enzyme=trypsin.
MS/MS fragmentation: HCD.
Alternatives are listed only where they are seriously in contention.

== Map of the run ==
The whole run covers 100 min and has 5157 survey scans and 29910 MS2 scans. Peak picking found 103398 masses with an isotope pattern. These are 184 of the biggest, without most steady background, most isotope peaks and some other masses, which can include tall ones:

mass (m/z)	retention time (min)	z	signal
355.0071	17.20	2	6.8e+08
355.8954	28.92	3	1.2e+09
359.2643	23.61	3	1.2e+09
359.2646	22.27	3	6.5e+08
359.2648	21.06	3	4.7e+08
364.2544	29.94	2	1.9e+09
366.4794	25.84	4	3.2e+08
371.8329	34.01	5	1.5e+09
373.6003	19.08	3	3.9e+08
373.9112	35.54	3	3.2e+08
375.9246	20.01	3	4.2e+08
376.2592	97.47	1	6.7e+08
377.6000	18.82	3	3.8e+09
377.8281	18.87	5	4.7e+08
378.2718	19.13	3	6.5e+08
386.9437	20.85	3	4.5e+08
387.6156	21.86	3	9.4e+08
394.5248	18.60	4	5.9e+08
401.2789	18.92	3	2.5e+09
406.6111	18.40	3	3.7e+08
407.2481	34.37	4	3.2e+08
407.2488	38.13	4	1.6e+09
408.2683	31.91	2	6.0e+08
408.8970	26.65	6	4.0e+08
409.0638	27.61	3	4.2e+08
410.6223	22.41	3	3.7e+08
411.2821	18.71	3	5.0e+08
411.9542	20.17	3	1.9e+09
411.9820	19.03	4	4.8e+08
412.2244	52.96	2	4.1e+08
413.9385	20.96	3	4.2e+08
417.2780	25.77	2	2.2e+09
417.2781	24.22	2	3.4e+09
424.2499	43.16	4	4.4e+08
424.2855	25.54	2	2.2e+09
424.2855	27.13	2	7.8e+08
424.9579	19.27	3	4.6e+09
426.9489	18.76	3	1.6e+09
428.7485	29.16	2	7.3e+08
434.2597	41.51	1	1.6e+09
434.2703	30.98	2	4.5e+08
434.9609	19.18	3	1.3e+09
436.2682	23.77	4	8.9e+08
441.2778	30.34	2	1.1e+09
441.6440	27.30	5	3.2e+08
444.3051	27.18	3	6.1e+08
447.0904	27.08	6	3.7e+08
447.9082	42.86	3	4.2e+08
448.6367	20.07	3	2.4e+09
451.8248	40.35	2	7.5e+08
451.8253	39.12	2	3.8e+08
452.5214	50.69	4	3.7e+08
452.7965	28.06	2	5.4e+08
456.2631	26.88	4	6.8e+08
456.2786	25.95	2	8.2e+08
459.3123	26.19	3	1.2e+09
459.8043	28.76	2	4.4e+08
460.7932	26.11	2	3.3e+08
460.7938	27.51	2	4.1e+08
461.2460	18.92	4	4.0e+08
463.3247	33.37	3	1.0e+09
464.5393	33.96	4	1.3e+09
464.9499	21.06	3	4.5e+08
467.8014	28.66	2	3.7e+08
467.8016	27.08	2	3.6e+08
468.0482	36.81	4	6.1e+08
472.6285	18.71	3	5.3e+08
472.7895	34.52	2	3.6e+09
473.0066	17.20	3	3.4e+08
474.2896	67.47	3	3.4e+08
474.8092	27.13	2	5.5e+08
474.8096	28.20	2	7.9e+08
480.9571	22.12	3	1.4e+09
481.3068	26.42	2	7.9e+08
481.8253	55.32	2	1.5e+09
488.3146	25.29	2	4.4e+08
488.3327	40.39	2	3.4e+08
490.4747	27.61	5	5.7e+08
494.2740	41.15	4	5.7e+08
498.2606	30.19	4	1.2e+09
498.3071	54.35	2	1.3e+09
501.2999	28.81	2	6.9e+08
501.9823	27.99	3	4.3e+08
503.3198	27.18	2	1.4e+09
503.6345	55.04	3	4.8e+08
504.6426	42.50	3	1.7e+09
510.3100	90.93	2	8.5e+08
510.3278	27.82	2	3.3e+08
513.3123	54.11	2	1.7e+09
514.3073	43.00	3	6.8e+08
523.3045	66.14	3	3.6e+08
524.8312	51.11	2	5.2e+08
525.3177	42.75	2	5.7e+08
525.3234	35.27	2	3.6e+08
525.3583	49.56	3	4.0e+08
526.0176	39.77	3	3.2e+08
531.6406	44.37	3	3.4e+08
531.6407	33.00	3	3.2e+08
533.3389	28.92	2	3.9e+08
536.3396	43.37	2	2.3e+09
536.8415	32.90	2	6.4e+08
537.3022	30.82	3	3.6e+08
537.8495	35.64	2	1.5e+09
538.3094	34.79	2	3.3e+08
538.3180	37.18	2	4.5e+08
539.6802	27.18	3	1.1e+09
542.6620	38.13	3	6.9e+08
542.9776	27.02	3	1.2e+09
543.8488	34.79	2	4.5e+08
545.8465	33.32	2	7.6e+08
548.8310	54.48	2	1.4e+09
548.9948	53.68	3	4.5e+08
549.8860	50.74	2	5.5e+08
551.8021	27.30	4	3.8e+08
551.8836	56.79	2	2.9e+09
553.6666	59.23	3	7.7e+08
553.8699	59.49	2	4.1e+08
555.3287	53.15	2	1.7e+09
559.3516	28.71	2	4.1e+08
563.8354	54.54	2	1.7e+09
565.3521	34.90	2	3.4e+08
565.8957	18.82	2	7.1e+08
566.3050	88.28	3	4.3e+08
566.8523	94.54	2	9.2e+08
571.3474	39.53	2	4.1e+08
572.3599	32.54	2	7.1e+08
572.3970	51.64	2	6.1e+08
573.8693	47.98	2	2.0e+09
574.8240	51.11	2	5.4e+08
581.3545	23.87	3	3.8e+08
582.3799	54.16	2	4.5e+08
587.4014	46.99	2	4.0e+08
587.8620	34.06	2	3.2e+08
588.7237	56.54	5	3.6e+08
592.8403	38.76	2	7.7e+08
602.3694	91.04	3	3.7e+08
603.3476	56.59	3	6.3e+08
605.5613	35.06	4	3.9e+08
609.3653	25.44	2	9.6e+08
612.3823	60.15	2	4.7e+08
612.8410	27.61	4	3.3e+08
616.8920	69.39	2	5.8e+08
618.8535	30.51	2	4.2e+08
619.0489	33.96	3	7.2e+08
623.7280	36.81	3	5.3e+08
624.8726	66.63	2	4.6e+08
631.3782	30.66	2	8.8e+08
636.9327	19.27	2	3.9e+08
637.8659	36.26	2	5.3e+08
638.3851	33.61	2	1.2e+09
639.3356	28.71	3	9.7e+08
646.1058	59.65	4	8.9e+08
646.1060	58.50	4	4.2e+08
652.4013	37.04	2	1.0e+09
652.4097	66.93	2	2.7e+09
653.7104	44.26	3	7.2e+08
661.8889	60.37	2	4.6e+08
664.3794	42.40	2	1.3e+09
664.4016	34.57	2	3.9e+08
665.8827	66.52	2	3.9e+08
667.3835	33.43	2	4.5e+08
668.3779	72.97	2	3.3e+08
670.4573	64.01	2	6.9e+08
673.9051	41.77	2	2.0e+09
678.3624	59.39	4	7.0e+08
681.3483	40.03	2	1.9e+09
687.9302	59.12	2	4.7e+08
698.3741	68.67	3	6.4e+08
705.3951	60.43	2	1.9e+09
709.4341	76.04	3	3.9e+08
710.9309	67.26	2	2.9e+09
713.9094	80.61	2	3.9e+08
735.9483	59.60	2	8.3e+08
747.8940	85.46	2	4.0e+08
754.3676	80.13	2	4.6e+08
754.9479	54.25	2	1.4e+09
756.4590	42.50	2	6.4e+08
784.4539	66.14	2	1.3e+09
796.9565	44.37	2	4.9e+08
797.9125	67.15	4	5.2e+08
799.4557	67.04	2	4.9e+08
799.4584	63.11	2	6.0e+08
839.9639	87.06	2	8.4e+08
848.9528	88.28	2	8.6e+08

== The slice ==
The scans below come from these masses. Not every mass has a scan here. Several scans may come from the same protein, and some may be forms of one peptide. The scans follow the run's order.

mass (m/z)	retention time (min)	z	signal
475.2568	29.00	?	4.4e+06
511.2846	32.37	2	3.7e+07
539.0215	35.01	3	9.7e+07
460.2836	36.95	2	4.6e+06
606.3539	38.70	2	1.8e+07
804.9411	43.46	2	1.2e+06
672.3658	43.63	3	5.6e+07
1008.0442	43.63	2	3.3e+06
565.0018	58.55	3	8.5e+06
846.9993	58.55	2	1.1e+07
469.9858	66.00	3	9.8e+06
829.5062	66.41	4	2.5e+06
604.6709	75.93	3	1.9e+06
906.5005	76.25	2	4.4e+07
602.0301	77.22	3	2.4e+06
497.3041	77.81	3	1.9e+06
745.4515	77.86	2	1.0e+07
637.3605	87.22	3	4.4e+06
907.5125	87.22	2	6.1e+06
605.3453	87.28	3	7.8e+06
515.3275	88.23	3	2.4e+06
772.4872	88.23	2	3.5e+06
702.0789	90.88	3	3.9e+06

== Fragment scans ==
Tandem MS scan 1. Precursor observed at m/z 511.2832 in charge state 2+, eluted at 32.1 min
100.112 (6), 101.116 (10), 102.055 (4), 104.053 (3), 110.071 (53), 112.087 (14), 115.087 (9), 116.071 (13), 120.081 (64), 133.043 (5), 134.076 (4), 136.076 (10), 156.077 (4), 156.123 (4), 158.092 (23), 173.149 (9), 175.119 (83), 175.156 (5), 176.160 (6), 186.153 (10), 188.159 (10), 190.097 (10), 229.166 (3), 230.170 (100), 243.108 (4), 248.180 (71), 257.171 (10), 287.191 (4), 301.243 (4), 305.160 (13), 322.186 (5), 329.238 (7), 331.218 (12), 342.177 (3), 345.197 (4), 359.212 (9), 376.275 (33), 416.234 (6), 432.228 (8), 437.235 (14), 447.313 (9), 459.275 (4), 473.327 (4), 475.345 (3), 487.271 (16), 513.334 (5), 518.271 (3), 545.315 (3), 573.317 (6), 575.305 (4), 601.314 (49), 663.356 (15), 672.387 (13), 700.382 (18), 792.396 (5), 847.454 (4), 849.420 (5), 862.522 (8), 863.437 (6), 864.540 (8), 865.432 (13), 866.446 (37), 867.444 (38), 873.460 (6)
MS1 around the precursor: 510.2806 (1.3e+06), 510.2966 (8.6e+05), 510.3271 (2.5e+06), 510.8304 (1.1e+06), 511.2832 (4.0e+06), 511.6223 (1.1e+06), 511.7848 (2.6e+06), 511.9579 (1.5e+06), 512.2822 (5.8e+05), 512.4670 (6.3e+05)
Putative IDs: {"(+229.16)-EGANVFR": "98%"}
Fragment assignments: 102.055: immonium E; 112.087: immonium R-NH3; 120.081: immonium F; 158.092: y1-NH3; 175.119: y1; 230.170: tag ion; 243.108: internal GAN; 305.160: y2-NH3; 322.186: y2; 331.218: a1; 342.177: internal GANV; 359.212: b1; 416.234: b2; 459.275: a3; 487.271: b3; 518.271: y4-NH3; 573.317: a4; 601.314: b4; 663.356: y6; 672.387: a5; 700.382: b5; 847.454: b6

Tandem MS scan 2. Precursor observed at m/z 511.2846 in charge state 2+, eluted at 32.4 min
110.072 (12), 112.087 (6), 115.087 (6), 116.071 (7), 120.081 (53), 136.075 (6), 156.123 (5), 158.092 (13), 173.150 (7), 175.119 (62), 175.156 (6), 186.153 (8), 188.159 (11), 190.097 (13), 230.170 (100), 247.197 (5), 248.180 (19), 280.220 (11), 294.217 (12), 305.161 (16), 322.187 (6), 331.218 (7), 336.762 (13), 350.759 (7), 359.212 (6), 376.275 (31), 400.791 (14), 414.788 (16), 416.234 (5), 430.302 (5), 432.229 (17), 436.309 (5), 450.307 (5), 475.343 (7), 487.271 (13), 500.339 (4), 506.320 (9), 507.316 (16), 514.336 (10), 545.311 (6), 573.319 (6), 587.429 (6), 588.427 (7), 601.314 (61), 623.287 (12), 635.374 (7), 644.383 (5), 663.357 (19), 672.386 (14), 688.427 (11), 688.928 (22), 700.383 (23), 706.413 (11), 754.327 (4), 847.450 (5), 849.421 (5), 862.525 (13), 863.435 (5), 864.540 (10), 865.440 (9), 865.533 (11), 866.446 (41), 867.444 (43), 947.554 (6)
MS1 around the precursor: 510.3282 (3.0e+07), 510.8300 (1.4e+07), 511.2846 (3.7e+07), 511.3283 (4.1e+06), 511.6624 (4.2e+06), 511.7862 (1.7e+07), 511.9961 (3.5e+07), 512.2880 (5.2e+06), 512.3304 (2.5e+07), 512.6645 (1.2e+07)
Same precursor as scan 1 and at about the same time. Shared peaks include scan 1's b2, b3, b4, b5, b6, y1, y2 and y6.
Putative IDs: {"(+229.16)-EGANVFR": "99%"}
Fragment assignments: 112.087: immonium R-NH3; 120.081: immonium F; 158.092: y1-NH3; 175.119: y1; 230.170: tag ion; 305.161: y2-NH3; 322.187: y2; 331.218: a1; 359.212: b1; 416.234: b2; 487.271: b3; 573.319: a4; 601.314: b4; 663.357: y6; 672.386: a5; 700.383: b5; 847.450: b6

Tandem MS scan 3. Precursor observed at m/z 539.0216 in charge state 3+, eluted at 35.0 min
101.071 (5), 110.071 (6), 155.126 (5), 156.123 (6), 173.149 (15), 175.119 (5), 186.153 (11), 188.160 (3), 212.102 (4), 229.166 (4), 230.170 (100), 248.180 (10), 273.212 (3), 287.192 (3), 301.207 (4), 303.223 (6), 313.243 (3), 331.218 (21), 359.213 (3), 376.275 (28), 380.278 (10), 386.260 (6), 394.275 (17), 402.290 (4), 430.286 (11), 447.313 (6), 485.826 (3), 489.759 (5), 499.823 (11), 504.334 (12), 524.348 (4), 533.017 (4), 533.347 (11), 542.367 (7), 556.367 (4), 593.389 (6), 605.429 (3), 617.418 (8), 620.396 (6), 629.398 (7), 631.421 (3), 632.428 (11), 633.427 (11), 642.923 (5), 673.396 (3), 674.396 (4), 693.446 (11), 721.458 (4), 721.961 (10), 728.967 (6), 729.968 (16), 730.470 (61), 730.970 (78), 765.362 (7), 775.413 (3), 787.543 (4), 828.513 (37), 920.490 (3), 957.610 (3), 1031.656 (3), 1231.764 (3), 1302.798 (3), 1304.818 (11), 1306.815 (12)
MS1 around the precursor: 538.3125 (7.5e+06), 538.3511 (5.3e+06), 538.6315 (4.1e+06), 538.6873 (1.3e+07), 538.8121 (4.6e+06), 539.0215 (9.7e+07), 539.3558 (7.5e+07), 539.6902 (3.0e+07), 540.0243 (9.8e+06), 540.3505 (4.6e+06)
Putative IDs: {"(+229.16)-TVK(+229.16)PNLQK(+229.16)": "99%"}
Fragment assignments: 101.071: immonium Q; 230.170: tag ion; 303.223: a1; 331.218: b1; 376.275: y1; 394.275: b3(2+); 402.290: a2; 430.286: b2; 499.823: b5(2+); 504.334: y2; 533.017: prec-H2O(3+); 533.347: prec-NH3(3+); 556.367: b6(2+); 593.389: y6(2+); 617.418: y3; 620.396: b7(2+); 642.923: y7(2+); 787.543: b3; 828.513: y5

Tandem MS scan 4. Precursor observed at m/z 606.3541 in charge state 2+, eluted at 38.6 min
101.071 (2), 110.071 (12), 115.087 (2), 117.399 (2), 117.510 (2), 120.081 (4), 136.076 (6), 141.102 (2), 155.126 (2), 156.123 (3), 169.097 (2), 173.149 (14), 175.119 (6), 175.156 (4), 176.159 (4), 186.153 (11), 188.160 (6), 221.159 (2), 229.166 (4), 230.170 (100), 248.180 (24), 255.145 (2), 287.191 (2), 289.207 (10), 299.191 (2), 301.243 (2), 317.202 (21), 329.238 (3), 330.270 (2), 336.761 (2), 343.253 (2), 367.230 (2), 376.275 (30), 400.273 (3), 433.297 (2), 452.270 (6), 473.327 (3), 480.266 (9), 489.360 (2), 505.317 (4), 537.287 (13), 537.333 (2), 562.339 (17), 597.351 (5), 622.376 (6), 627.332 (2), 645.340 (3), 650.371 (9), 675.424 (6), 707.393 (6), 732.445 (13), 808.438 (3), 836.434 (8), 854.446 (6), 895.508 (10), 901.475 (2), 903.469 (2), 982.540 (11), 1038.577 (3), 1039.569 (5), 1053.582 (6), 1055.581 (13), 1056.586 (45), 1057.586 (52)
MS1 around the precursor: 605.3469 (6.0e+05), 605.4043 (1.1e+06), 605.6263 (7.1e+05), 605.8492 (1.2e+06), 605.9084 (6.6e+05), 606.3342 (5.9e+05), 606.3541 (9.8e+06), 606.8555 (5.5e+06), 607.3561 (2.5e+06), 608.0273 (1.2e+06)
Putative IDs: {"(+229.16)-SYGLGEK(+229.16)": "99%"}
Fragment assignments: 136.076: immonium Y; 230.170: tag ion; 289.207: a1; 317.202: b1; 376.275: y1; 452.270: a2; 480.266: b2; 505.317: y2; 537.287: b3; 562.339: y3; 597.351: prec-H2O(2+); 622.376: a4; 650.371: b4; 675.424: y4; 707.393: b5; 732.445: y5; 808.438: a6; 836.434: b6; 895.508: y6

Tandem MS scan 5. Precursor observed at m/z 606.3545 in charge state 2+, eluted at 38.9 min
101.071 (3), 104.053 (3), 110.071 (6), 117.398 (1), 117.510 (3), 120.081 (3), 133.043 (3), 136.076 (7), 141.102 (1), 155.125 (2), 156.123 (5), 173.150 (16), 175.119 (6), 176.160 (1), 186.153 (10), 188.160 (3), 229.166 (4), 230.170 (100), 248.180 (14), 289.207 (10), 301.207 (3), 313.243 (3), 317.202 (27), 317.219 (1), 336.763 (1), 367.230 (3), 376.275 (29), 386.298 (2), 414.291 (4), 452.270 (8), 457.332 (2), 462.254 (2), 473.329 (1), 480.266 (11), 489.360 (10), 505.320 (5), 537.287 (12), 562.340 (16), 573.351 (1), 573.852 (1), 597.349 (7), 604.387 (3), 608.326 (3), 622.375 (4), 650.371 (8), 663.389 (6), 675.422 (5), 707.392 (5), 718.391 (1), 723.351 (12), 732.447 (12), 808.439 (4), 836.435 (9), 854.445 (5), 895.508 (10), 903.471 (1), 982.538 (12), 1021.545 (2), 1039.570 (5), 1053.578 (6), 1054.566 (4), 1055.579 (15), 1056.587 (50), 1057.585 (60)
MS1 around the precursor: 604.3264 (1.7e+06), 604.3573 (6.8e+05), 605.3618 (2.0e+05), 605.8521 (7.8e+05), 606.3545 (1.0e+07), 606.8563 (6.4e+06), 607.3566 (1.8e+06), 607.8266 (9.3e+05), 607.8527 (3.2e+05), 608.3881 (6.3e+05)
Same precursor as scan 4 and at about the same time. The peaks in common include scan 4's b5, b6, y1, y2, y3, y4, y5 and y6.
Putative IDs: {"(+229.16)-SYGLGEK(+229.16)": "99%"}
Fragment assignments: 136.076: immonium Y; 230.170: tag ion; 289.207: a1; 317.202: b1; 376.275: y1; 452.270: a2; 462.254: b2-H2O; 480.266: b2; 505.320: y2; 537.287: b3; 562.340: y3; 597.349: prec-H2O(2+); 622.375: a4; 650.371: b4; 675.422: y4; 707.392: b5; 732.447: y5; 808.439: a6; 836.435: b6; 895.508: y6

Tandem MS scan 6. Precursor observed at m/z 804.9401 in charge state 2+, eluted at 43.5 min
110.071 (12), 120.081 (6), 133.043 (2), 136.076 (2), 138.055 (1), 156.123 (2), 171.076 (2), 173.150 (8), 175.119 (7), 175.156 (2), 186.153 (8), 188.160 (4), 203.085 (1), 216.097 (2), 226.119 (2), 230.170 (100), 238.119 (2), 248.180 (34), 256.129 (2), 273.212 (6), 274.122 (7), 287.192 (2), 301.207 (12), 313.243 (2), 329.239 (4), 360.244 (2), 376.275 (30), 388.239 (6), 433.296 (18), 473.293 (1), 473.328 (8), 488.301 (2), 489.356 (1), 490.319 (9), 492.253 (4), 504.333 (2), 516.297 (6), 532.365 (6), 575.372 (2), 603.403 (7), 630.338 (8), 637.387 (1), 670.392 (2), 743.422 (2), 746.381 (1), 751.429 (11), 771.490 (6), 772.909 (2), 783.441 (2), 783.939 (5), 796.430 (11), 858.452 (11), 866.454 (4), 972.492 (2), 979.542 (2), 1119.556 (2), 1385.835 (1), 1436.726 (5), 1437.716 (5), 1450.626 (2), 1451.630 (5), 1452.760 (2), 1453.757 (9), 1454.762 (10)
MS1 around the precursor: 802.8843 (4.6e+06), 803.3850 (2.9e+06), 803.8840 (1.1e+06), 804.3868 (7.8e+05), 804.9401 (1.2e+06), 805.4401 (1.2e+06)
Putative IDs: {"(+229.16)-ASQNLDNFNK(+229.16)": "99%"}
Fragment assignments: 120.081: immonium F; 230.170: tag ion; 273.212: a1; 301.207: b1; 360.244: a2; 376.275: y1; 388.239: b2; 473.293: y2-NH3; 488.301: a3; 490.319: y2; 516.297: b3; 630.338: b4; 637.387: y3; 743.422: b5; 751.429: y4; 796.430: prec-NH3(2+); 858.452: b6; 866.454: y5; 972.492: b7; 979.542: y6; 1119.556: b8

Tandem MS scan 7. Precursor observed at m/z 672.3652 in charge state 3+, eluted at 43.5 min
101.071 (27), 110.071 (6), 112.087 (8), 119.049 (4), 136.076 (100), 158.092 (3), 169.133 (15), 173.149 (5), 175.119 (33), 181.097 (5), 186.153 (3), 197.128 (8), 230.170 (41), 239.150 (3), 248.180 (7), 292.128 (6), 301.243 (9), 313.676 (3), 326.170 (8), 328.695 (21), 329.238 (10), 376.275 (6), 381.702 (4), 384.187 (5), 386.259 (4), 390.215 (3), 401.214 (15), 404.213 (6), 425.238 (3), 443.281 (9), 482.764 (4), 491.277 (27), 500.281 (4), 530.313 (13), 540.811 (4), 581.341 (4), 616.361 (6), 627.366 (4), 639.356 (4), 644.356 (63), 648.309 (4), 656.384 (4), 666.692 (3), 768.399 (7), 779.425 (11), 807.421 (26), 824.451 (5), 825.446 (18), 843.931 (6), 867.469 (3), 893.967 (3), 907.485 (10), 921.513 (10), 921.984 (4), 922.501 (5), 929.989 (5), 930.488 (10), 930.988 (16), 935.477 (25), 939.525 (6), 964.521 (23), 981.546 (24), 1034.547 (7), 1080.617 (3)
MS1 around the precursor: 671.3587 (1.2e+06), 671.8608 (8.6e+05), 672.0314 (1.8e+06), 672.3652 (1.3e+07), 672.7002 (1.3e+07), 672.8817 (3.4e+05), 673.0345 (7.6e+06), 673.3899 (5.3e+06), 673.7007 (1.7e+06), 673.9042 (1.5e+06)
Putative IDs: {"(+229.16)-VGGSNYQVPVEVRPER": "99%"}
Fragment assignments: 101.071: immonium Q; 112.087: immonium R-NH3; 136.076: immonium Y; 158.092: y1-NH3; 169.133: internal VP-CO; 175.119: y1; 197.128: internal VP; 230.170: tag ion; 292.128: internal YQ; 301.243: a1; 326.170: internal PVE; 328.695: y5(2+); 329.238: b1; 384.187: y3-NH3; 386.259: b2; 401.214: y3; 425.238: internal VPVE; 443.281: b3; 482.764: y8-NH3(2+); 491.277: y8(2+); 530.313: b4; 540.811: y9(2+); 581.341: internal PVEVR; 616.361: a5; 639.356: y5-NH3; 644.356: b5; 656.384: y5; 666.692: prec-NH3(3+); 768.399: y6-NH3; 779.425: a6; 807.421: b6; 843.931: y15(2+); 867.469: y7-NH3; 907.485: a7; 935.477: b7; 964.521: y8-NH3; 981.546: y8; 1034.547: b8; 1080.617: y9

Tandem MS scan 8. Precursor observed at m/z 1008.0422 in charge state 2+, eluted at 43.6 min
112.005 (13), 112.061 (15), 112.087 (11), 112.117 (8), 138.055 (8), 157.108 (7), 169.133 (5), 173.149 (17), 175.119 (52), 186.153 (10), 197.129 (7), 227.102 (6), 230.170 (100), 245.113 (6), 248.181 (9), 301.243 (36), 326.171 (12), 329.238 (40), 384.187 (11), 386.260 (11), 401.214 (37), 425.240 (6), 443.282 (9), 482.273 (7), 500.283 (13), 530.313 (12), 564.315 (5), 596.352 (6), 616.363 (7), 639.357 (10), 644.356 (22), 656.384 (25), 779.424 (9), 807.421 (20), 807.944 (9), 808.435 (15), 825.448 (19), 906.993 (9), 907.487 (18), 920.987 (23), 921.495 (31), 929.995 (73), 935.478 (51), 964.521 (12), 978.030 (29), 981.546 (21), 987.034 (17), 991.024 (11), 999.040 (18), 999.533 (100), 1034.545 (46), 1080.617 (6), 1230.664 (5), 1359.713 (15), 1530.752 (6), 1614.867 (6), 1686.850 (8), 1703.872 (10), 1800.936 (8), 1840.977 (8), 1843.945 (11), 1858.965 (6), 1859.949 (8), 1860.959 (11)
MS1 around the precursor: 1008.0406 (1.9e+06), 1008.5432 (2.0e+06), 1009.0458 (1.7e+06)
The same neutral mass as scan 7, at another charge and at about the same time. Shared peaks include that scan's b6, b7, b8, y1, y3, y5, y8 and y9.
Putative IDs: {"(+229.16)-VGGSNYQVPVEVRPER": "99%"}
Fragment assignments: 112.087: immonium R-NH3; 157.108: y1-H2O; 169.133: internal VP-CO; 175.119: y1; 197.129: internal VP; 227.102: internal PE; 230.170: tag ion; 301.243: a1; 326.171: internal PVE; 329.238: b1; 384.187: y3-NH3; 386.260: b2; 401.214: y3; 425.240: internal VPVE; 443.282: b3; 482.273: y8-H2O(2+); 530.313: b4; 616.363: a5; 639.357: y5-NH3; 644.356: b5; 656.384: y5; 779.424: a6; 807.421: b6; 807.944: b13(2+); 907.487: a7; 920.987: b15(2+); 921.495: b15(2+) 13C; 935.478: b7; 964.521: y8-NH3; 981.546: y8; 999.040: prec-H2O(2+); 999.533: prec-NH3(2+); 1034.545: b8; 1080.617: y9; 1230.664: b10; 1359.713: b11; 1614.867: b13; 1686.850: y15; 1840.977: b15

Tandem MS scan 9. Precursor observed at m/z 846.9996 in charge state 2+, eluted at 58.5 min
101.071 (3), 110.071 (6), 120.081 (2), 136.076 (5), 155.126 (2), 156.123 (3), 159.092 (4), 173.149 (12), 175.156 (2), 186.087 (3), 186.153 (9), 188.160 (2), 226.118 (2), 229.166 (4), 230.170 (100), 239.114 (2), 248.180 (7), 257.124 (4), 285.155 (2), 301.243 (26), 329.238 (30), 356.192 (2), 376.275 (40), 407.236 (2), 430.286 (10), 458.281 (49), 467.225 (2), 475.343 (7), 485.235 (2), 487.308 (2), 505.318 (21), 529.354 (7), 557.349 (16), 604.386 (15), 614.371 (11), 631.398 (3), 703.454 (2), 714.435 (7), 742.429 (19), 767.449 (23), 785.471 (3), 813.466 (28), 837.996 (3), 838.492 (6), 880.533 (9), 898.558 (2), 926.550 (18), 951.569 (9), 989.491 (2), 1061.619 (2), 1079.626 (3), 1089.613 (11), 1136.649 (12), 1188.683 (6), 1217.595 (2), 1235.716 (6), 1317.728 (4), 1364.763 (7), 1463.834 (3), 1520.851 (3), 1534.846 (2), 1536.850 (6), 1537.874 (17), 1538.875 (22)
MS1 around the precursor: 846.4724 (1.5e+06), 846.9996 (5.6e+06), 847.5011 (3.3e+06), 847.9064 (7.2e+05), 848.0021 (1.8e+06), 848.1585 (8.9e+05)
Putative IDs: {"(+229.16)-VEVGQAIYVEK(+229.16)": "99%"}
Fragment assignments: 101.071: immonium Q; 136.076: immonium Y; 186.087: internal GQ; 230.170: tag ion; 257.124: internal GQA; 285.155: internal VGQ; 301.243: a1; 329.238: b1; 356.192: internal VGQA; 376.275: y1; 430.286: a2; 458.281: b2; 487.308: y2-H2O; 505.318: y2; 529.354: a3; 557.349: b3; 604.386: y3; 614.371: b4; 714.435: a5; 742.429: b5; 767.449: y4; 785.471: a6; 813.466: b6; 837.996: prec-H2O(2+); 838.492: prec-NH3(2+); 880.533: y5; 898.558: a7; 926.550: b7; 951.569: y6; 1061.619: y7-H2O; 1079.626: y7; 1089.613: b8; 1136.649: y8; 1188.683: b9; 1235.716: y9; 1317.728: b10; 1364.763: y10

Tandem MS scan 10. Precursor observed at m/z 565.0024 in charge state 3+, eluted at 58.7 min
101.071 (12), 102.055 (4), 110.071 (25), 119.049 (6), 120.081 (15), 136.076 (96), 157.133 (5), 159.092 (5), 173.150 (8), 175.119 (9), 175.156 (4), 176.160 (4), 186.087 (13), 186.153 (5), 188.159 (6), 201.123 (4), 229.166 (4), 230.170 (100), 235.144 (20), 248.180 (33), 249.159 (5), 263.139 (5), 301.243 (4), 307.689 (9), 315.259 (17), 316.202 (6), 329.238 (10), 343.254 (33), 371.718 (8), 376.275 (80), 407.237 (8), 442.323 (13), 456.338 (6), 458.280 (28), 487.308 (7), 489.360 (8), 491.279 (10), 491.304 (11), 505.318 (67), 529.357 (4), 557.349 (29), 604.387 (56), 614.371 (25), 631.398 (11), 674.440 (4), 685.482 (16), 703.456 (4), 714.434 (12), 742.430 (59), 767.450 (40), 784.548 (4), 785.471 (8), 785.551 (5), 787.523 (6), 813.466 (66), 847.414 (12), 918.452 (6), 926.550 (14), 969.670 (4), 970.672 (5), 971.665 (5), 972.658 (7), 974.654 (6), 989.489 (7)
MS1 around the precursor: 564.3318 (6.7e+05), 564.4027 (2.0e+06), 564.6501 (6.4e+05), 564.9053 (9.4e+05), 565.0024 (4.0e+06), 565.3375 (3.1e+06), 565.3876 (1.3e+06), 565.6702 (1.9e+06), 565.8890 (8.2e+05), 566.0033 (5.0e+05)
The same neutral mass as scan 9, in a different charge state and at about the same time. Recurring here: scan 9's b4, b5, b6, b7, y1, y2, y3 and y4.
Putative IDs: {"(+229.16)-VEVGQAIYVEK(+229.16)": "99%"}
Fragment assignments: 101.071: immonium Q; 102.055: immonium E; 136.076: immonium Y; 186.087: internal GQ; 230.170: tag ion; 235.144: internal YV-CO; 263.139: internal YV; 301.243: a1; 329.238: b1; 376.275: y1; 458.280: b2; 487.308: y2-H2O; 505.318: y2; 529.357: a3; 557.349: b3; 604.387: y3; 614.371: b4; 714.434: a5; 742.430: b5; 767.450: y4; 785.471: a6; 813.466: b6; 926.550: b7

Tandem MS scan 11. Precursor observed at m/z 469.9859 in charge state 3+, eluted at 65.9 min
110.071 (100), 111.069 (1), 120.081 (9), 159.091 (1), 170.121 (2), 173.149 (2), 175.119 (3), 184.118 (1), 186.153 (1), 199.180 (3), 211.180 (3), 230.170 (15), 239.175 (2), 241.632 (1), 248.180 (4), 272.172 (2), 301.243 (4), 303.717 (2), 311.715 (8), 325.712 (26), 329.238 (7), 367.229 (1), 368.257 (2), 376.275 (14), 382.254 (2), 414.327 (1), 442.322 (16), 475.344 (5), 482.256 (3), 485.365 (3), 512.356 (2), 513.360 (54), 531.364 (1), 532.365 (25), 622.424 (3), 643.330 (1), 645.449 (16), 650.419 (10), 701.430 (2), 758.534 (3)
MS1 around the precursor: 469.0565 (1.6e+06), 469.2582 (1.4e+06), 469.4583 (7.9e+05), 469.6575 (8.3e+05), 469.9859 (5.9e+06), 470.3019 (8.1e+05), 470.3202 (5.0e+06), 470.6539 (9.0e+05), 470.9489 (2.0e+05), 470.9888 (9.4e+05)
Putative IDs: {"(+229.16)-VLAHLLGVK(+229.16)": "99%"}
Fragment assignments: 110.071: immonium H; 230.170: tag ion; 301.243: a1; 325.712: b4(2+); 329.238: b1; 376.275: y1; 382.254: b5(2+); 414.327: a2; 442.322: b2; 475.344: y2; 485.365: a3; 513.360: b3; 532.365: y3; 622.424: a4; 645.449: y4; 650.419: b4; 758.534: y5

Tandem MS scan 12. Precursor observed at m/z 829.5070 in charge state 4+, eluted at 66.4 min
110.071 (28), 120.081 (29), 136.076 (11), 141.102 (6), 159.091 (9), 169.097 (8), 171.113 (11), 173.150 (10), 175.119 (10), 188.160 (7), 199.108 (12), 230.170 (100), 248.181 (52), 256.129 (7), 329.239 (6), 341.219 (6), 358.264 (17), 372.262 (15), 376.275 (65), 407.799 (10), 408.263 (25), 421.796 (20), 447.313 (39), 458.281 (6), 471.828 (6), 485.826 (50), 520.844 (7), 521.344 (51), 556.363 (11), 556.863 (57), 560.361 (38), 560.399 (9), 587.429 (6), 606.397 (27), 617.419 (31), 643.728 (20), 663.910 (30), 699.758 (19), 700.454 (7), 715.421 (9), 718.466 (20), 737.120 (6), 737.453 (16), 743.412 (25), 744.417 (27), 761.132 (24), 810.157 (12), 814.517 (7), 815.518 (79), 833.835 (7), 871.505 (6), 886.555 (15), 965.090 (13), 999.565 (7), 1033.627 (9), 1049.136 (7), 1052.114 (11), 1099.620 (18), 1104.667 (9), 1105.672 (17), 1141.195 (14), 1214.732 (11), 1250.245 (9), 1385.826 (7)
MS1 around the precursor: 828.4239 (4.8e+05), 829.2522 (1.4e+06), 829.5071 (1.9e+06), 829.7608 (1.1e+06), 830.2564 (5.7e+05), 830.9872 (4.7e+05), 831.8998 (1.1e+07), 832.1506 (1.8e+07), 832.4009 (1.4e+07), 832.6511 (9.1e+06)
Putative IDs: {"(+229.16)-K(+229.16)GVVQAAVDTGSK(+229.16)PAIAFAPTGLAK(+229.16) selected as M+1": "99%"}
Fragment assignments: 120.081: immonium F; 141.102: internal PA-CO; 169.097: internal PA; 171.113: internal AV; 199.108: internal PT; 230.170: tag ion; 256.129: internal PTG; 358.264: y1-H2O; 372.262: b3(2+); 376.275: y1; 408.263: y6(2+); 421.796: b4(2+); 447.313: y2; 485.826: b5(2+); 521.344: b6(2+); 556.863: b7(2+); 560.399: y3; 587.429: b1; 606.397: b8(2+); 617.419: y4; 643.728: b13(3+); 663.910: b9(2+); 699.758: b15(3+); 700.454: y5-H2O; 718.466: y5; 737.453: b16(3+); 761.132: b17(3+); 810.157: b18(3+); 815.518: y6; 833.835: b19(3+); 886.555: y7; 965.090: b13(2+); 1033.627: y8; 1049.136: b15(2+); 1052.114: y17(2+); 1104.667: y9; 1105.672: b16(2+); 1141.195: b17(2+); 1214.732: b18(2+); 1250.245: b19(2+); 1385.826: y12

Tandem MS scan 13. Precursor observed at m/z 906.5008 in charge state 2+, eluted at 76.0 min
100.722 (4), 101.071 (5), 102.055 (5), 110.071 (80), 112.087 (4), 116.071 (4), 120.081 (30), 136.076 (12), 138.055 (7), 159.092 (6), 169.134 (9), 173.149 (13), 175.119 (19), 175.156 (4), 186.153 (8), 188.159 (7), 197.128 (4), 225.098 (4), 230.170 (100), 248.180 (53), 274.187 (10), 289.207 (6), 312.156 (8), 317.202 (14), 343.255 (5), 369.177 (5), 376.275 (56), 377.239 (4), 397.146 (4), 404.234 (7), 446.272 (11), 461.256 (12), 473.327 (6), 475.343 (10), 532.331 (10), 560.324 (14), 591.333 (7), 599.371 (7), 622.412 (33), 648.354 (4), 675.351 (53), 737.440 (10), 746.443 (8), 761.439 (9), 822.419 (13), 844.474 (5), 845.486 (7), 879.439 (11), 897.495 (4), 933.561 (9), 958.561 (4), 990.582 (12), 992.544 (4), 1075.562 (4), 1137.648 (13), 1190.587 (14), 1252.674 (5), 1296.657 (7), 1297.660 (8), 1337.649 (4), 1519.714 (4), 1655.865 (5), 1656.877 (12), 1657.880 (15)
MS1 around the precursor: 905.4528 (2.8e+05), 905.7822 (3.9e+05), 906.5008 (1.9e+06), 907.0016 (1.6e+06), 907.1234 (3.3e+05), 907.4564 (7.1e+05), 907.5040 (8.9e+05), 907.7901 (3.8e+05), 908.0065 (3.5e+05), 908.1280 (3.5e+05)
Putative IDs: {"(+229.16)-SSGVDFGPVDFVK(+229.16)": "99%"}
Fragment assignments: 120.081: immonium F; 230.170: tag ion; 289.207: a1; 312.156: internal PVD; 317.202: b1; 369.177: internal GPVD; 376.275: y1; 404.234: b2; 461.256: b3; 475.343: y2; 532.331: a4; 560.324: b4; 622.412: y3; 675.351: b5; 737.440: y4; 822.419: b6; 879.439: b7; 897.495: prec-H2O(2+); 933.561: y6; 990.582: y7; 1075.562: b9; 1137.648: y8; 1190.587: b10; 1252.674: y9; 1337.649: b11
Probably mixed in: (+229.16)-FVDGLM(+15.99)IHSGDPVNYYVDTAVR, 3+, precursor 905.12. Ions: 175.119: y1; 274.187: y2; 446.272: y4; 591.333: b3; 648.354: b4; 761.439: b5; 1296.657: y11

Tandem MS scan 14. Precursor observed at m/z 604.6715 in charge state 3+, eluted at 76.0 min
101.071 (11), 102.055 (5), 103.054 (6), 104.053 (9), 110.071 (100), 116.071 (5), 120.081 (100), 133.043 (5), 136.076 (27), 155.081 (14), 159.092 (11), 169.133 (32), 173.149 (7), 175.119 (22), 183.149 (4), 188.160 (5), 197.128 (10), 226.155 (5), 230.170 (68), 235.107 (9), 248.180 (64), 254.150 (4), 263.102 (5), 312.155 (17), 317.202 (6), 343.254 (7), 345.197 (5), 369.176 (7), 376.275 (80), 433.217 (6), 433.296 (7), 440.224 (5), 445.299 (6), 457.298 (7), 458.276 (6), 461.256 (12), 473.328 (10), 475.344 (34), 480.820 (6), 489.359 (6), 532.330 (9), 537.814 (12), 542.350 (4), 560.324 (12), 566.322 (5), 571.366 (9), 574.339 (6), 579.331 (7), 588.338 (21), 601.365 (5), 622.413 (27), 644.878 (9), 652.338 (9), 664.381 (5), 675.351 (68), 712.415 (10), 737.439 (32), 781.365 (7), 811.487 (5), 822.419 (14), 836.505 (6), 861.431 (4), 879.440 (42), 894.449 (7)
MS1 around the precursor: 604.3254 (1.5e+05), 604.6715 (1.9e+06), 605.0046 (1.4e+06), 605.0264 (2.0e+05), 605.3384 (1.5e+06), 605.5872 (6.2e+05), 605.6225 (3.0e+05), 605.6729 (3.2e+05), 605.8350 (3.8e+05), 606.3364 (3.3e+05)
The same neutral mass as scan 13, in a different charge state and at about the same time. Recurring here: that scan's b4, b5, b6, b7, y1, y2, y3 and y4.
Putative IDs: {"(+229.16)-SSGVDFGPVDFVK(+229.16)": "99%"}
Fragment assignments: 120.081: immonium F; 155.081: internal GP; 169.133: internal PV-CO; 197.128: internal PV; 230.170: tag ion; 235.107: internal DF-CO; 254.150: internal GPV; 263.102: internal DF; 312.155: internal PVD; 317.202: b1; 369.176: internal GPVD; 376.275: y1; 458.276: y6-H2O(2+); 461.256: b3; 475.344: y2; 532.330: a4; 560.324: b4; 622.413: y3; 675.351: b5; 737.439: y4; 822.419: b6; 836.505: y5; 861.431: b7-H2O; 879.440: b7

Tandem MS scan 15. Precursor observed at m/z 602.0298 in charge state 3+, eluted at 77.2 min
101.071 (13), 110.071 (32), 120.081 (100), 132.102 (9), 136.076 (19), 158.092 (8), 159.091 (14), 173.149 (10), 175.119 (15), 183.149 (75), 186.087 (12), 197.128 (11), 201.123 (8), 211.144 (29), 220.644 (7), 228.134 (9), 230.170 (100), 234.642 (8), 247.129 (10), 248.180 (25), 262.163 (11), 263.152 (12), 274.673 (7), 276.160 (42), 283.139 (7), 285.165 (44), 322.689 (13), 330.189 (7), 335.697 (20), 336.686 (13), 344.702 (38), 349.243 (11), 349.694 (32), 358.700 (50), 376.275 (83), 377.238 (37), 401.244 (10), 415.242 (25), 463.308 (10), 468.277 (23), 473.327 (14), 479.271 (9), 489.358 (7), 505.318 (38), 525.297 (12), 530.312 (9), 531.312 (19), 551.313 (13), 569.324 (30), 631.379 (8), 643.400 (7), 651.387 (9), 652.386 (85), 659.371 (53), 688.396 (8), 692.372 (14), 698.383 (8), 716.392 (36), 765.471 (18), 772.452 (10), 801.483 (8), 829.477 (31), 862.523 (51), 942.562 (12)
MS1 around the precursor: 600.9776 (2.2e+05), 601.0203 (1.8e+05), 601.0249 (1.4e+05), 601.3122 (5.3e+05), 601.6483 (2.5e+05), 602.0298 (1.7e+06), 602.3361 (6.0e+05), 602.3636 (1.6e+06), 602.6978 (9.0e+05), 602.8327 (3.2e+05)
Putative IDs: {"(+229.16)-THTFLLPIFEK(+229.16)": "99%"}
Fragment assignments: 110.071: immonium H; 120.081: immonium F; 183.149: internal LP-CO; 211.144: internal LP; 230.170: tag ion; 234.642: b2(2+); 276.160: b3-H2O(2+); 285.165: b3(2+); 349.694: b4-H2O(2+); 358.700: b4(2+); 376.275: y1; 415.242: b5(2+); 468.277: b2; 505.318: y2; 551.313: b3-H2O; 569.324: b3; 652.386: y3; 688.396: a4; 698.383: b4-H2O; 716.392: b4; 765.471: y4; 801.483: a5; 829.477: b5; 862.523: y5; 942.562: b6

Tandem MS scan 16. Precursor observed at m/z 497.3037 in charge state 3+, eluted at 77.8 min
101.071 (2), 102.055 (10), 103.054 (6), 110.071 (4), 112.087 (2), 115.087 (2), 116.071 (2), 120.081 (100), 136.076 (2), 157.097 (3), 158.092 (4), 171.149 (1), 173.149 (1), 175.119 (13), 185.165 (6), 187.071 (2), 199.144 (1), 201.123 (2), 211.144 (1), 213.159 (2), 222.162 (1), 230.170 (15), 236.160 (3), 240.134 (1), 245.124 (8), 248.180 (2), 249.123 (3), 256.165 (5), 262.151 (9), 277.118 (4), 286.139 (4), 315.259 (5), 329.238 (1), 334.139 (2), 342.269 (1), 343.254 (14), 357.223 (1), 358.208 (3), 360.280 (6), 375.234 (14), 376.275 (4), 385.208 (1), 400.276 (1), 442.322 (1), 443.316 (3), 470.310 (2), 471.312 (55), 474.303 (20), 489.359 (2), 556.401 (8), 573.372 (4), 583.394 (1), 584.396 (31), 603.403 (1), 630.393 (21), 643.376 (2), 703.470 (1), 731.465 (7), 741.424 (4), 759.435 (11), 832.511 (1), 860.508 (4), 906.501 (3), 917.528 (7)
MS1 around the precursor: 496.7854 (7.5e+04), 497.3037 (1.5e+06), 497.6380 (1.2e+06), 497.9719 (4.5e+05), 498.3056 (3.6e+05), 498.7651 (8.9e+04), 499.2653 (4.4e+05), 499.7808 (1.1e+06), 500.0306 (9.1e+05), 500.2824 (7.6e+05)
Putative IDs: {"(+229.16)-IQIFEGVVISR": "99%"}
Fragment assignments: 101.071: immonium Q; 102.055: immonium E; 112.087: immonium R-NH3; 120.081: immonium F; 157.097: internal GV; 158.092: y1-NH3; 171.149: internal VV-CO; 175.119: y1; 185.165: internal VI-CO; 187.071: internal EG; 199.144: internal VV; 201.123: internal IS; 213.159: internal VI; 230.170: tag ion; 245.124: y2-NH3; 249.123: internal FE-CO; 256.165: internal GVV; 262.151: y2; 277.118: internal FE; 286.139: internal EGV; 315.259: a1; 334.139: internal FEG; 343.254: b1; 357.223: y3-H2O; 358.208: y3-NH3; 375.234: y3; 385.208: internal EGVV; 443.316: a2; 471.312: b2; 474.303: y4; 556.401: a3; 573.372: y5; 584.396: b3; 630.393: y6; 703.470: a4; 731.465: b4; 741.424: y7-H2O; 759.435: y7; 832.511: a5; 860.508: b5; 906.501: y8; 917.528: b6

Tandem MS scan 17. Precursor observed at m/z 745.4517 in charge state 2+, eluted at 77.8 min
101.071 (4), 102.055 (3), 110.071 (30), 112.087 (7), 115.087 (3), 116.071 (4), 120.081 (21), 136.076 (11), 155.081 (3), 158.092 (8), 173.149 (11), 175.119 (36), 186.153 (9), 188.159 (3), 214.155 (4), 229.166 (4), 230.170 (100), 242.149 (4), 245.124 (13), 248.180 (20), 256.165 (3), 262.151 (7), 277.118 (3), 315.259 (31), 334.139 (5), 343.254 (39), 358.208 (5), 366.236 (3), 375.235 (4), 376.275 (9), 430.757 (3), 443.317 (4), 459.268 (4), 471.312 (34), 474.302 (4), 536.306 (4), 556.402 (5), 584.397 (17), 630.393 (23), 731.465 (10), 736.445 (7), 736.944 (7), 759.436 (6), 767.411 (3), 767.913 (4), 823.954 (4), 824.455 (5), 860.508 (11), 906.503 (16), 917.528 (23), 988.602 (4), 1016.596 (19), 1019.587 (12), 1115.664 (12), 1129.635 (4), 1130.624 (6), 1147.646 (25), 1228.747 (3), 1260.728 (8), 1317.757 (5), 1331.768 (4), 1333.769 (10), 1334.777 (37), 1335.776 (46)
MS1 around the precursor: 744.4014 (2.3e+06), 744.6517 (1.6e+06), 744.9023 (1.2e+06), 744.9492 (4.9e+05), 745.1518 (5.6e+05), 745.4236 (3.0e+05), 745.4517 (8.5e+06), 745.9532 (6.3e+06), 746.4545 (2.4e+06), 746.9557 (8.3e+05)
Same neutral mass as scan 16, in a different charge state and at about the same time. The peaks in common include scan 16's b6, y1, y2, y3, y4, y6, y7 and y8.
Putative IDs: {"(+229.16)-IQIFEGVVISR": "99%"}
Fragment assignments: 101.071: immonium Q; 102.055: immonium E; 112.087: immonium R-NH3; 120.081: immonium F; 158.092: y1-NH3; 175.119: y1; 214.155: internal QI-CO; 230.170: tag ion; 242.149: internal QI; 245.124: y2-NH3; 256.165: internal GVV; 262.151: y2; 277.118: internal FE; 315.259: a1; 334.139: internal FEG; 343.254: b1; 358.208: y3-NH3; 375.235: y3; 443.317: a2; 471.312: b2; 474.302: y4; 556.402: a3; 584.397: b3; 630.393: y6; 731.465: b4; 736.445: prec-H2O(2+); 736.944: prec-NH3(2+); 759.436: y7; 860.508: b5; 906.503: y8; 917.528: b6; 988.602: a7; 1016.596: b7; 1019.587: y9; 1115.664: b8; 1129.635: y10-H2O; 1130.624: y10-NH3; 1147.646: y10; 1228.747: b9

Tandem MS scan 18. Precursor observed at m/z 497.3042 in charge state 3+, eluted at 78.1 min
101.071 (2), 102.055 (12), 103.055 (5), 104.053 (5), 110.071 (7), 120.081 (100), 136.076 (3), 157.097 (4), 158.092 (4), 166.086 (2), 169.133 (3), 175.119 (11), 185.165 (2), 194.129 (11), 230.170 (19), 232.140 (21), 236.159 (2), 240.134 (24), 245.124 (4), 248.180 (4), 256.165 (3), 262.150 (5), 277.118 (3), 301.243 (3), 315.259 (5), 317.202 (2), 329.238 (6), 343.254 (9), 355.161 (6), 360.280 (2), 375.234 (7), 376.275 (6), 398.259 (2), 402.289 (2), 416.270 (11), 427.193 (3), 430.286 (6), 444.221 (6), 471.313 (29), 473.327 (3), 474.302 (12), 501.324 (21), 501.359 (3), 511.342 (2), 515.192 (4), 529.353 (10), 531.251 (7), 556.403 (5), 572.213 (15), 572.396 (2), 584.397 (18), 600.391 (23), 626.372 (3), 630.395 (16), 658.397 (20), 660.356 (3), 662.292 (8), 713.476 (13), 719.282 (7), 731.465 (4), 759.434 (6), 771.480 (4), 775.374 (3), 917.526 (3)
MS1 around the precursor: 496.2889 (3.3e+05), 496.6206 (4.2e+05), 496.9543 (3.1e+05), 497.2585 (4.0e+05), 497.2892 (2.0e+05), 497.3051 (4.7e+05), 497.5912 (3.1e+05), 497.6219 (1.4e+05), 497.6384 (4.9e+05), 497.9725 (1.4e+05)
Same precursor as scan 16 and at about the same time. The peaks in common include scan 16's b4, b6, y1, y2, y3, y4, y6 and y7.
Putative IDs: {"(+229.16)-IQIFEGVVISR": "99%"}
Fragment assignments: 101.071: immonium Q; 102.055: immonium E; 120.081: immonium F; 157.097: internal GV; 158.092: y1-NH3; 175.119: y1; 230.170: tag ion; 245.124: y2-NH3; 256.165: internal GVV; 262.150: y2; 277.118: internal FE; 315.259: a1; 343.254: b1; 375.234: y3; 471.313: b2; 474.302: y4; 556.403: a3; 584.397: b3; 630.395: y6; 731.465: b4; 759.434: y7; 917.526: b6

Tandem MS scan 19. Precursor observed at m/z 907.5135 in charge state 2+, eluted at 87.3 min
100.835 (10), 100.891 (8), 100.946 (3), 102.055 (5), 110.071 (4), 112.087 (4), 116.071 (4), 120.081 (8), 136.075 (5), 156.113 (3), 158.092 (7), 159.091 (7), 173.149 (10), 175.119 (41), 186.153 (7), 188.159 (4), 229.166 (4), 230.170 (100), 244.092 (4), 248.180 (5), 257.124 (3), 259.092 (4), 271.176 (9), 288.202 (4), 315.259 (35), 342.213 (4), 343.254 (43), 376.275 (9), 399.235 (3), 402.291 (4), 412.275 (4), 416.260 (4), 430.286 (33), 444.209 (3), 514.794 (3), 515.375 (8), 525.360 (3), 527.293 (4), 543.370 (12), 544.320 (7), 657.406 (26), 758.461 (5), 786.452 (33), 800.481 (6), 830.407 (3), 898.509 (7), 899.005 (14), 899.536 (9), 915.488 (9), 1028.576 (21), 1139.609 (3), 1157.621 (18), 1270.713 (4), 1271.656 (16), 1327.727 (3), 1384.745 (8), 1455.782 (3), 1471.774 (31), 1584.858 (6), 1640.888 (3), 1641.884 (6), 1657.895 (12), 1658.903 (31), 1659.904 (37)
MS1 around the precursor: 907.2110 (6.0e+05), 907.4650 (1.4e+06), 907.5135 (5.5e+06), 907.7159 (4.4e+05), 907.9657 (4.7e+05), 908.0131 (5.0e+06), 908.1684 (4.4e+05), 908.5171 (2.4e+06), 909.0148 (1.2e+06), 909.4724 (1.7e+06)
Putative IDs: {"(+229.16)-ISINEIEELGAGALR": "99%"}
Fragment assignments: 102.055: immonium E; 112.087: immonium R-NH3; 158.092: y1-NH3; 175.119: y1; 230.170: tag ion; 244.092: internal NE; 257.124: internal GAGA; 259.092: internal EE; 271.176: y2-NH3; 288.202: y2; 315.259: a1; 342.213: y3-NH3; 343.254: b1; 399.235: y4-NH3; 402.291: a2; 412.275: b2-H2O; 416.260: y4; 430.286: b2; 444.209: internal SINE; 514.794: y10(2+); 515.375: a3; 525.360: b3-H2O; 527.293: y6-NH3; 543.370: b3; 544.320: y6; 657.406: b4; 758.461: a5; 786.452: b5; 898.509: prec-H2O(2+); 899.005: prec-NH3(2+); 899.536: b6; 915.488: y9; 1028.576: b7; 1139.609: b8-H2O; 1157.621: b8; 1270.713: b9; 1271.656: y12; 1327.727: b10; 1384.745: y13; 1455.782: b12; 1471.774: y14

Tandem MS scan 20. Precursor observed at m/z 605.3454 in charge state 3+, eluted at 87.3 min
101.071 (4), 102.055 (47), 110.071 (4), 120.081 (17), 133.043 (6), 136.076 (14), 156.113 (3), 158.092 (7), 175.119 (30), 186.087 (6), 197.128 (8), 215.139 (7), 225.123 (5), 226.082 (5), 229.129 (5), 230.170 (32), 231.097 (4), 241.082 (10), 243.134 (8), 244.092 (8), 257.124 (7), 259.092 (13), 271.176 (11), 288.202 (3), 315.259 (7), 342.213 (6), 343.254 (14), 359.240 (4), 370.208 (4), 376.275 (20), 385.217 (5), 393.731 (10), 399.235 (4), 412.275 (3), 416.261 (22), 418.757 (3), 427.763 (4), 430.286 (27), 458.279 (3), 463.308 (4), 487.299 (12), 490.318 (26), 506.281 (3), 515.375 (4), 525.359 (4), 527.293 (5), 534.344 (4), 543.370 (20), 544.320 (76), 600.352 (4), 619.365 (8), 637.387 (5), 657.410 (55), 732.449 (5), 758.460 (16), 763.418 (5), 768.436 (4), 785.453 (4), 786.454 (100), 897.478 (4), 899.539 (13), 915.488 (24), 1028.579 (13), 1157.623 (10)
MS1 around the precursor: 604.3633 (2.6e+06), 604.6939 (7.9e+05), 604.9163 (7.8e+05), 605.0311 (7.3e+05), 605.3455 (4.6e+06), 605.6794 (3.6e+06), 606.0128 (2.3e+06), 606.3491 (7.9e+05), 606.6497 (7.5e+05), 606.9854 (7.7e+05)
The same neutral mass as scan 19, in a different charge state and at about the same time. Shared peaks include that scan's b6, b7, b8, y1, y2, y4, y6 and y9.
Putative IDs: {"(+229.16)-ISINEIEELGAGALR": "99%"}
Fragment assignments: 102.055: immonium E; 158.092: y1-NH3; 175.119: y1; 186.087: internal GAG; 215.139: internal EI-CO; 225.123: internal EI-H2O; 226.082: internal NE-H2O; 230.170: tag ion; 231.097: internal EE-CO; 241.082: internal EE-H2O; 243.134: internal EI; 244.092: internal NE; 257.124: internal GAGA; 259.092: internal EE; 271.176: y2-NH3; 288.202: y2; 315.259: a1; 342.213: y3-NH3; 343.254: b1; 359.240: y3; 385.217: y8-NH3(2+); 393.731: y8(2+); 399.235: y4-NH3; 412.275: b2-H2O; 416.261: y4; 430.286: b2; 487.299: y5; 506.281: y10-NH3(2+); 515.375: a3; 525.359: b3-H2O; 527.293: y6-NH3; 543.370: b3; 544.320: y6; 657.410: b4; 758.460: a5; 786.454: b5; 897.478: y9-H2O; 899.539: b6; 915.488: y9; 1028.579: b7; 1157.623: b8

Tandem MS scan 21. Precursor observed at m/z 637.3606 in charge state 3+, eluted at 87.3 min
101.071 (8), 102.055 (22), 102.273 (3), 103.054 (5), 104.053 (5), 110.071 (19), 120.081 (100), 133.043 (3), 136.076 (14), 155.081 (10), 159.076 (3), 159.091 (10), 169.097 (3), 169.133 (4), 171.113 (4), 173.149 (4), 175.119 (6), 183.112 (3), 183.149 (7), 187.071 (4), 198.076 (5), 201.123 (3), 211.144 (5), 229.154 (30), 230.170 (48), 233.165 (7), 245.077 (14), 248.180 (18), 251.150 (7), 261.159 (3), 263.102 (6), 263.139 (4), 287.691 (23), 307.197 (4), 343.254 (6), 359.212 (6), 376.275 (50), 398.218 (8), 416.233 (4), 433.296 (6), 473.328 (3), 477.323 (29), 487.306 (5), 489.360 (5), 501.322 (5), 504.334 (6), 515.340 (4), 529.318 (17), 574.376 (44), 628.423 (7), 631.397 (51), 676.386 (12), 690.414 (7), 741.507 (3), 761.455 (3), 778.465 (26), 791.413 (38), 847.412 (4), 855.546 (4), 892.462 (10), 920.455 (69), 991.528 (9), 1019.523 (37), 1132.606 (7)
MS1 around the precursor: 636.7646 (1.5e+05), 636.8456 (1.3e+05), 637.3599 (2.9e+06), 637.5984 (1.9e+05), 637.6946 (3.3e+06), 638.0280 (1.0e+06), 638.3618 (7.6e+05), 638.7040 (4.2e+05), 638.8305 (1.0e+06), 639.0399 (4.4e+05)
Putative IDs: {"(+229.16)-EGLFDEVIFGPTK(+229.16)": "99%"}
Fragment assignments: 102.055: immonium E; 120.081: immonium F; 155.081: internal GP; 171.113: internal GL; 230.170: tag ion; 233.165: internal LF-CO; 245.077: internal DE; 261.159: internal LF; 263.102: internal FD; 287.691: y3(2+); 307.197: y4-H2O(2+); 359.212: b1; 376.275: y1; 416.233: b2; 477.323: y2; 501.322: a3; 529.318: b3; 574.376: y3; 631.397: y4; 676.386: b4; 778.465: y5; 791.413: b5; 892.462: a6; 920.455: b6; 991.528: a7; 1019.523: b7; 1132.606: b8

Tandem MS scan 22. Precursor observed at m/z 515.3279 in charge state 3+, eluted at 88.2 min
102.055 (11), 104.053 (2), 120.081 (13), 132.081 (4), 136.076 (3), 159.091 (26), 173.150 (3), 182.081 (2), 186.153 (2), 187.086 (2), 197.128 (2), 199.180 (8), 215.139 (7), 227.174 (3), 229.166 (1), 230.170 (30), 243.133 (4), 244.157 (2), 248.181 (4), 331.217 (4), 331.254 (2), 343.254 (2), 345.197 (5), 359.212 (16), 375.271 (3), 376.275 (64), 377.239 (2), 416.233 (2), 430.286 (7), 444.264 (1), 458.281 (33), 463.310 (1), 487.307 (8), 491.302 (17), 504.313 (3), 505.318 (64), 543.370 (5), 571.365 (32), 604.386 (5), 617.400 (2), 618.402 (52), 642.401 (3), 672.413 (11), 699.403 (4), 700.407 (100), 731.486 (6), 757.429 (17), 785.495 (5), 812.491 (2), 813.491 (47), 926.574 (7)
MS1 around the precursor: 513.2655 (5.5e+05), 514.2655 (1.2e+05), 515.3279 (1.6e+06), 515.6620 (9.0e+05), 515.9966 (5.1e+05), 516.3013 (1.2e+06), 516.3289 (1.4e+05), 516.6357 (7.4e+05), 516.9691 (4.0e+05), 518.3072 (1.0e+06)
Putative IDs: {"(+229.16)-EVLELILEK(+229.16)": "99%"}
Fragment assignments: 102.055: immonium E; 199.180: internal LI-CO; 215.139: internal LE-CO; 227.174: internal LI; 230.170: tag ion; 243.133: internal LE; 244.157: y2-H2O(2+); 331.217: a1; 359.212: b1; 376.275: y1; 430.286: a2; 458.281: b2; 487.307: y6(2+); 505.318: y2; 543.370: a3; 571.365: b3; 618.402: y3; 672.413: a4; 700.407: b4; 731.486: y4; 785.495: a5; 813.491: b5; 926.574: b6

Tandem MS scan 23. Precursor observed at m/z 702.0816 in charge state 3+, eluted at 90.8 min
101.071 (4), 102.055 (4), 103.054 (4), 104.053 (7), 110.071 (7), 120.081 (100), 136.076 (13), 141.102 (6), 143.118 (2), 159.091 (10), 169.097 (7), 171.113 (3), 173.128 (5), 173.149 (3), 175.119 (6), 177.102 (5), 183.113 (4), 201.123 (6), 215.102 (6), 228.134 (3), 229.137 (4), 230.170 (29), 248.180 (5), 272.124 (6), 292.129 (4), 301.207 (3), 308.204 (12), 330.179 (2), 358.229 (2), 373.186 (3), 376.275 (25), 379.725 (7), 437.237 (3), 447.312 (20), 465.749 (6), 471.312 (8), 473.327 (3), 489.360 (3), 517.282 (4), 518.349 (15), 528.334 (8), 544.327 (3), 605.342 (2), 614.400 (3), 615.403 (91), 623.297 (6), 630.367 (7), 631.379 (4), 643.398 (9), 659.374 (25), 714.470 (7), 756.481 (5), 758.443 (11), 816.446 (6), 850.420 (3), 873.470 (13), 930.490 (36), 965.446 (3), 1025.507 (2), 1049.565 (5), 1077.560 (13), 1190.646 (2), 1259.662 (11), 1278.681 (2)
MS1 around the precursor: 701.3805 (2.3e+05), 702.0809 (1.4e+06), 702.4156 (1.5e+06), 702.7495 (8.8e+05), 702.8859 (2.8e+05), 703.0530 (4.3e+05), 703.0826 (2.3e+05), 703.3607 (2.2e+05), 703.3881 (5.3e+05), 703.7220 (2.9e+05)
Putative IDs: {"(+229.16)-AGIGMVDGFLSLVPAAK(+229.16)": "99%"}
Fragment assignments: 104.053: immonium M; 120.081: immonium F; 141.102: internal PA-CO; 143.118: internal GI-CO; 169.097: internal PA; 171.113: internal GI; 173.128: internal LS-CO; 183.113: internal LS-H2O; 201.123: internal LS; 215.102: internal VD; 228.134: internal GIG; 230.170: tag ion; 272.124: internal VDG; 301.207: b1; 308.204: y4(2+); 358.229: b2; 376.275: y1; 447.312: y2; 471.312: b3; 518.349: y3; 528.334: b4; 615.403: y4; 631.379: a5; 659.374: b5; 714.470: y5; 758.443: b6; 873.470: b7; 930.490: b8; 1049.565: a9; 1077.560: b9; 1190.646: b10; 1259.662: b11-H2O
Probably mixed in: (+229.16)-VLNSIVSSLDNLPYGMR, 3+, precursor 703.05. Ions: 175.119: y1; 623.297: y5; 643.398: b4; 756.481: b5; 850.420: y7; 965.446: y8

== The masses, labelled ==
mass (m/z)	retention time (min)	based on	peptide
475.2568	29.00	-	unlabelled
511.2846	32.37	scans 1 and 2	(+229.16)-EGANVFR
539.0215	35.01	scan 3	(+229.16)-TVK(+229.16)PNLQK(+229.16)
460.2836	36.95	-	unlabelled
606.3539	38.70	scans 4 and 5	(+229.16)-SYGLGEK(+229.16)
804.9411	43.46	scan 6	(+229.16)-ASQNLDNFNK(+229.16)
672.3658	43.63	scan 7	(+229.16)-VGGSNYQVPVEVRPER
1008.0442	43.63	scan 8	(+229.16)-VGGSNYQVPVEVRPER
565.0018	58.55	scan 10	(+229.16)-VEVGQAIYVEK(+229.16)
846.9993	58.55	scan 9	(+229.16)-VEVGQAIYVEK(+229.16)
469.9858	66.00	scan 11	(+229.16)-VLAHLLGVK(+229.16)
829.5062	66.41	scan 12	(+229.16)-K(+229.16)GVVQAAVDTGSK(+229.16)PAIAFAPTGLAK(+229.16) selected as M+1
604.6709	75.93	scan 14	(+229.16)-SSGVDFGPVDFVK(+229.16)
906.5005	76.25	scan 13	(+229.16)-SSGVDFGPVDFVK(+229.16)
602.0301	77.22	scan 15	(+229.16)-THTFLLPIFEK(+229.16)
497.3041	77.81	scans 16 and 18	(+229.16)-IQIFEGVVISR
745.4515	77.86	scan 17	(+229.16)-IQIFEGVVISR
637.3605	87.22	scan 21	(+229.16)-EGLFDEVIFGPTK(+229.16)
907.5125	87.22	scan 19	(+229.16)-ISINEIEELGAGALR
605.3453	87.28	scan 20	(+229.16)-ISINEIEELGAGALR
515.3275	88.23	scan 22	(+229.16)-EVLELILEK(+229.16)
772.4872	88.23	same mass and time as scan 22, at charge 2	(+229.16)-EVLELILEK(+229.16)
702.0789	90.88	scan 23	(+229.16)-AGIGMVDGFLSLVPAAK(+229.16)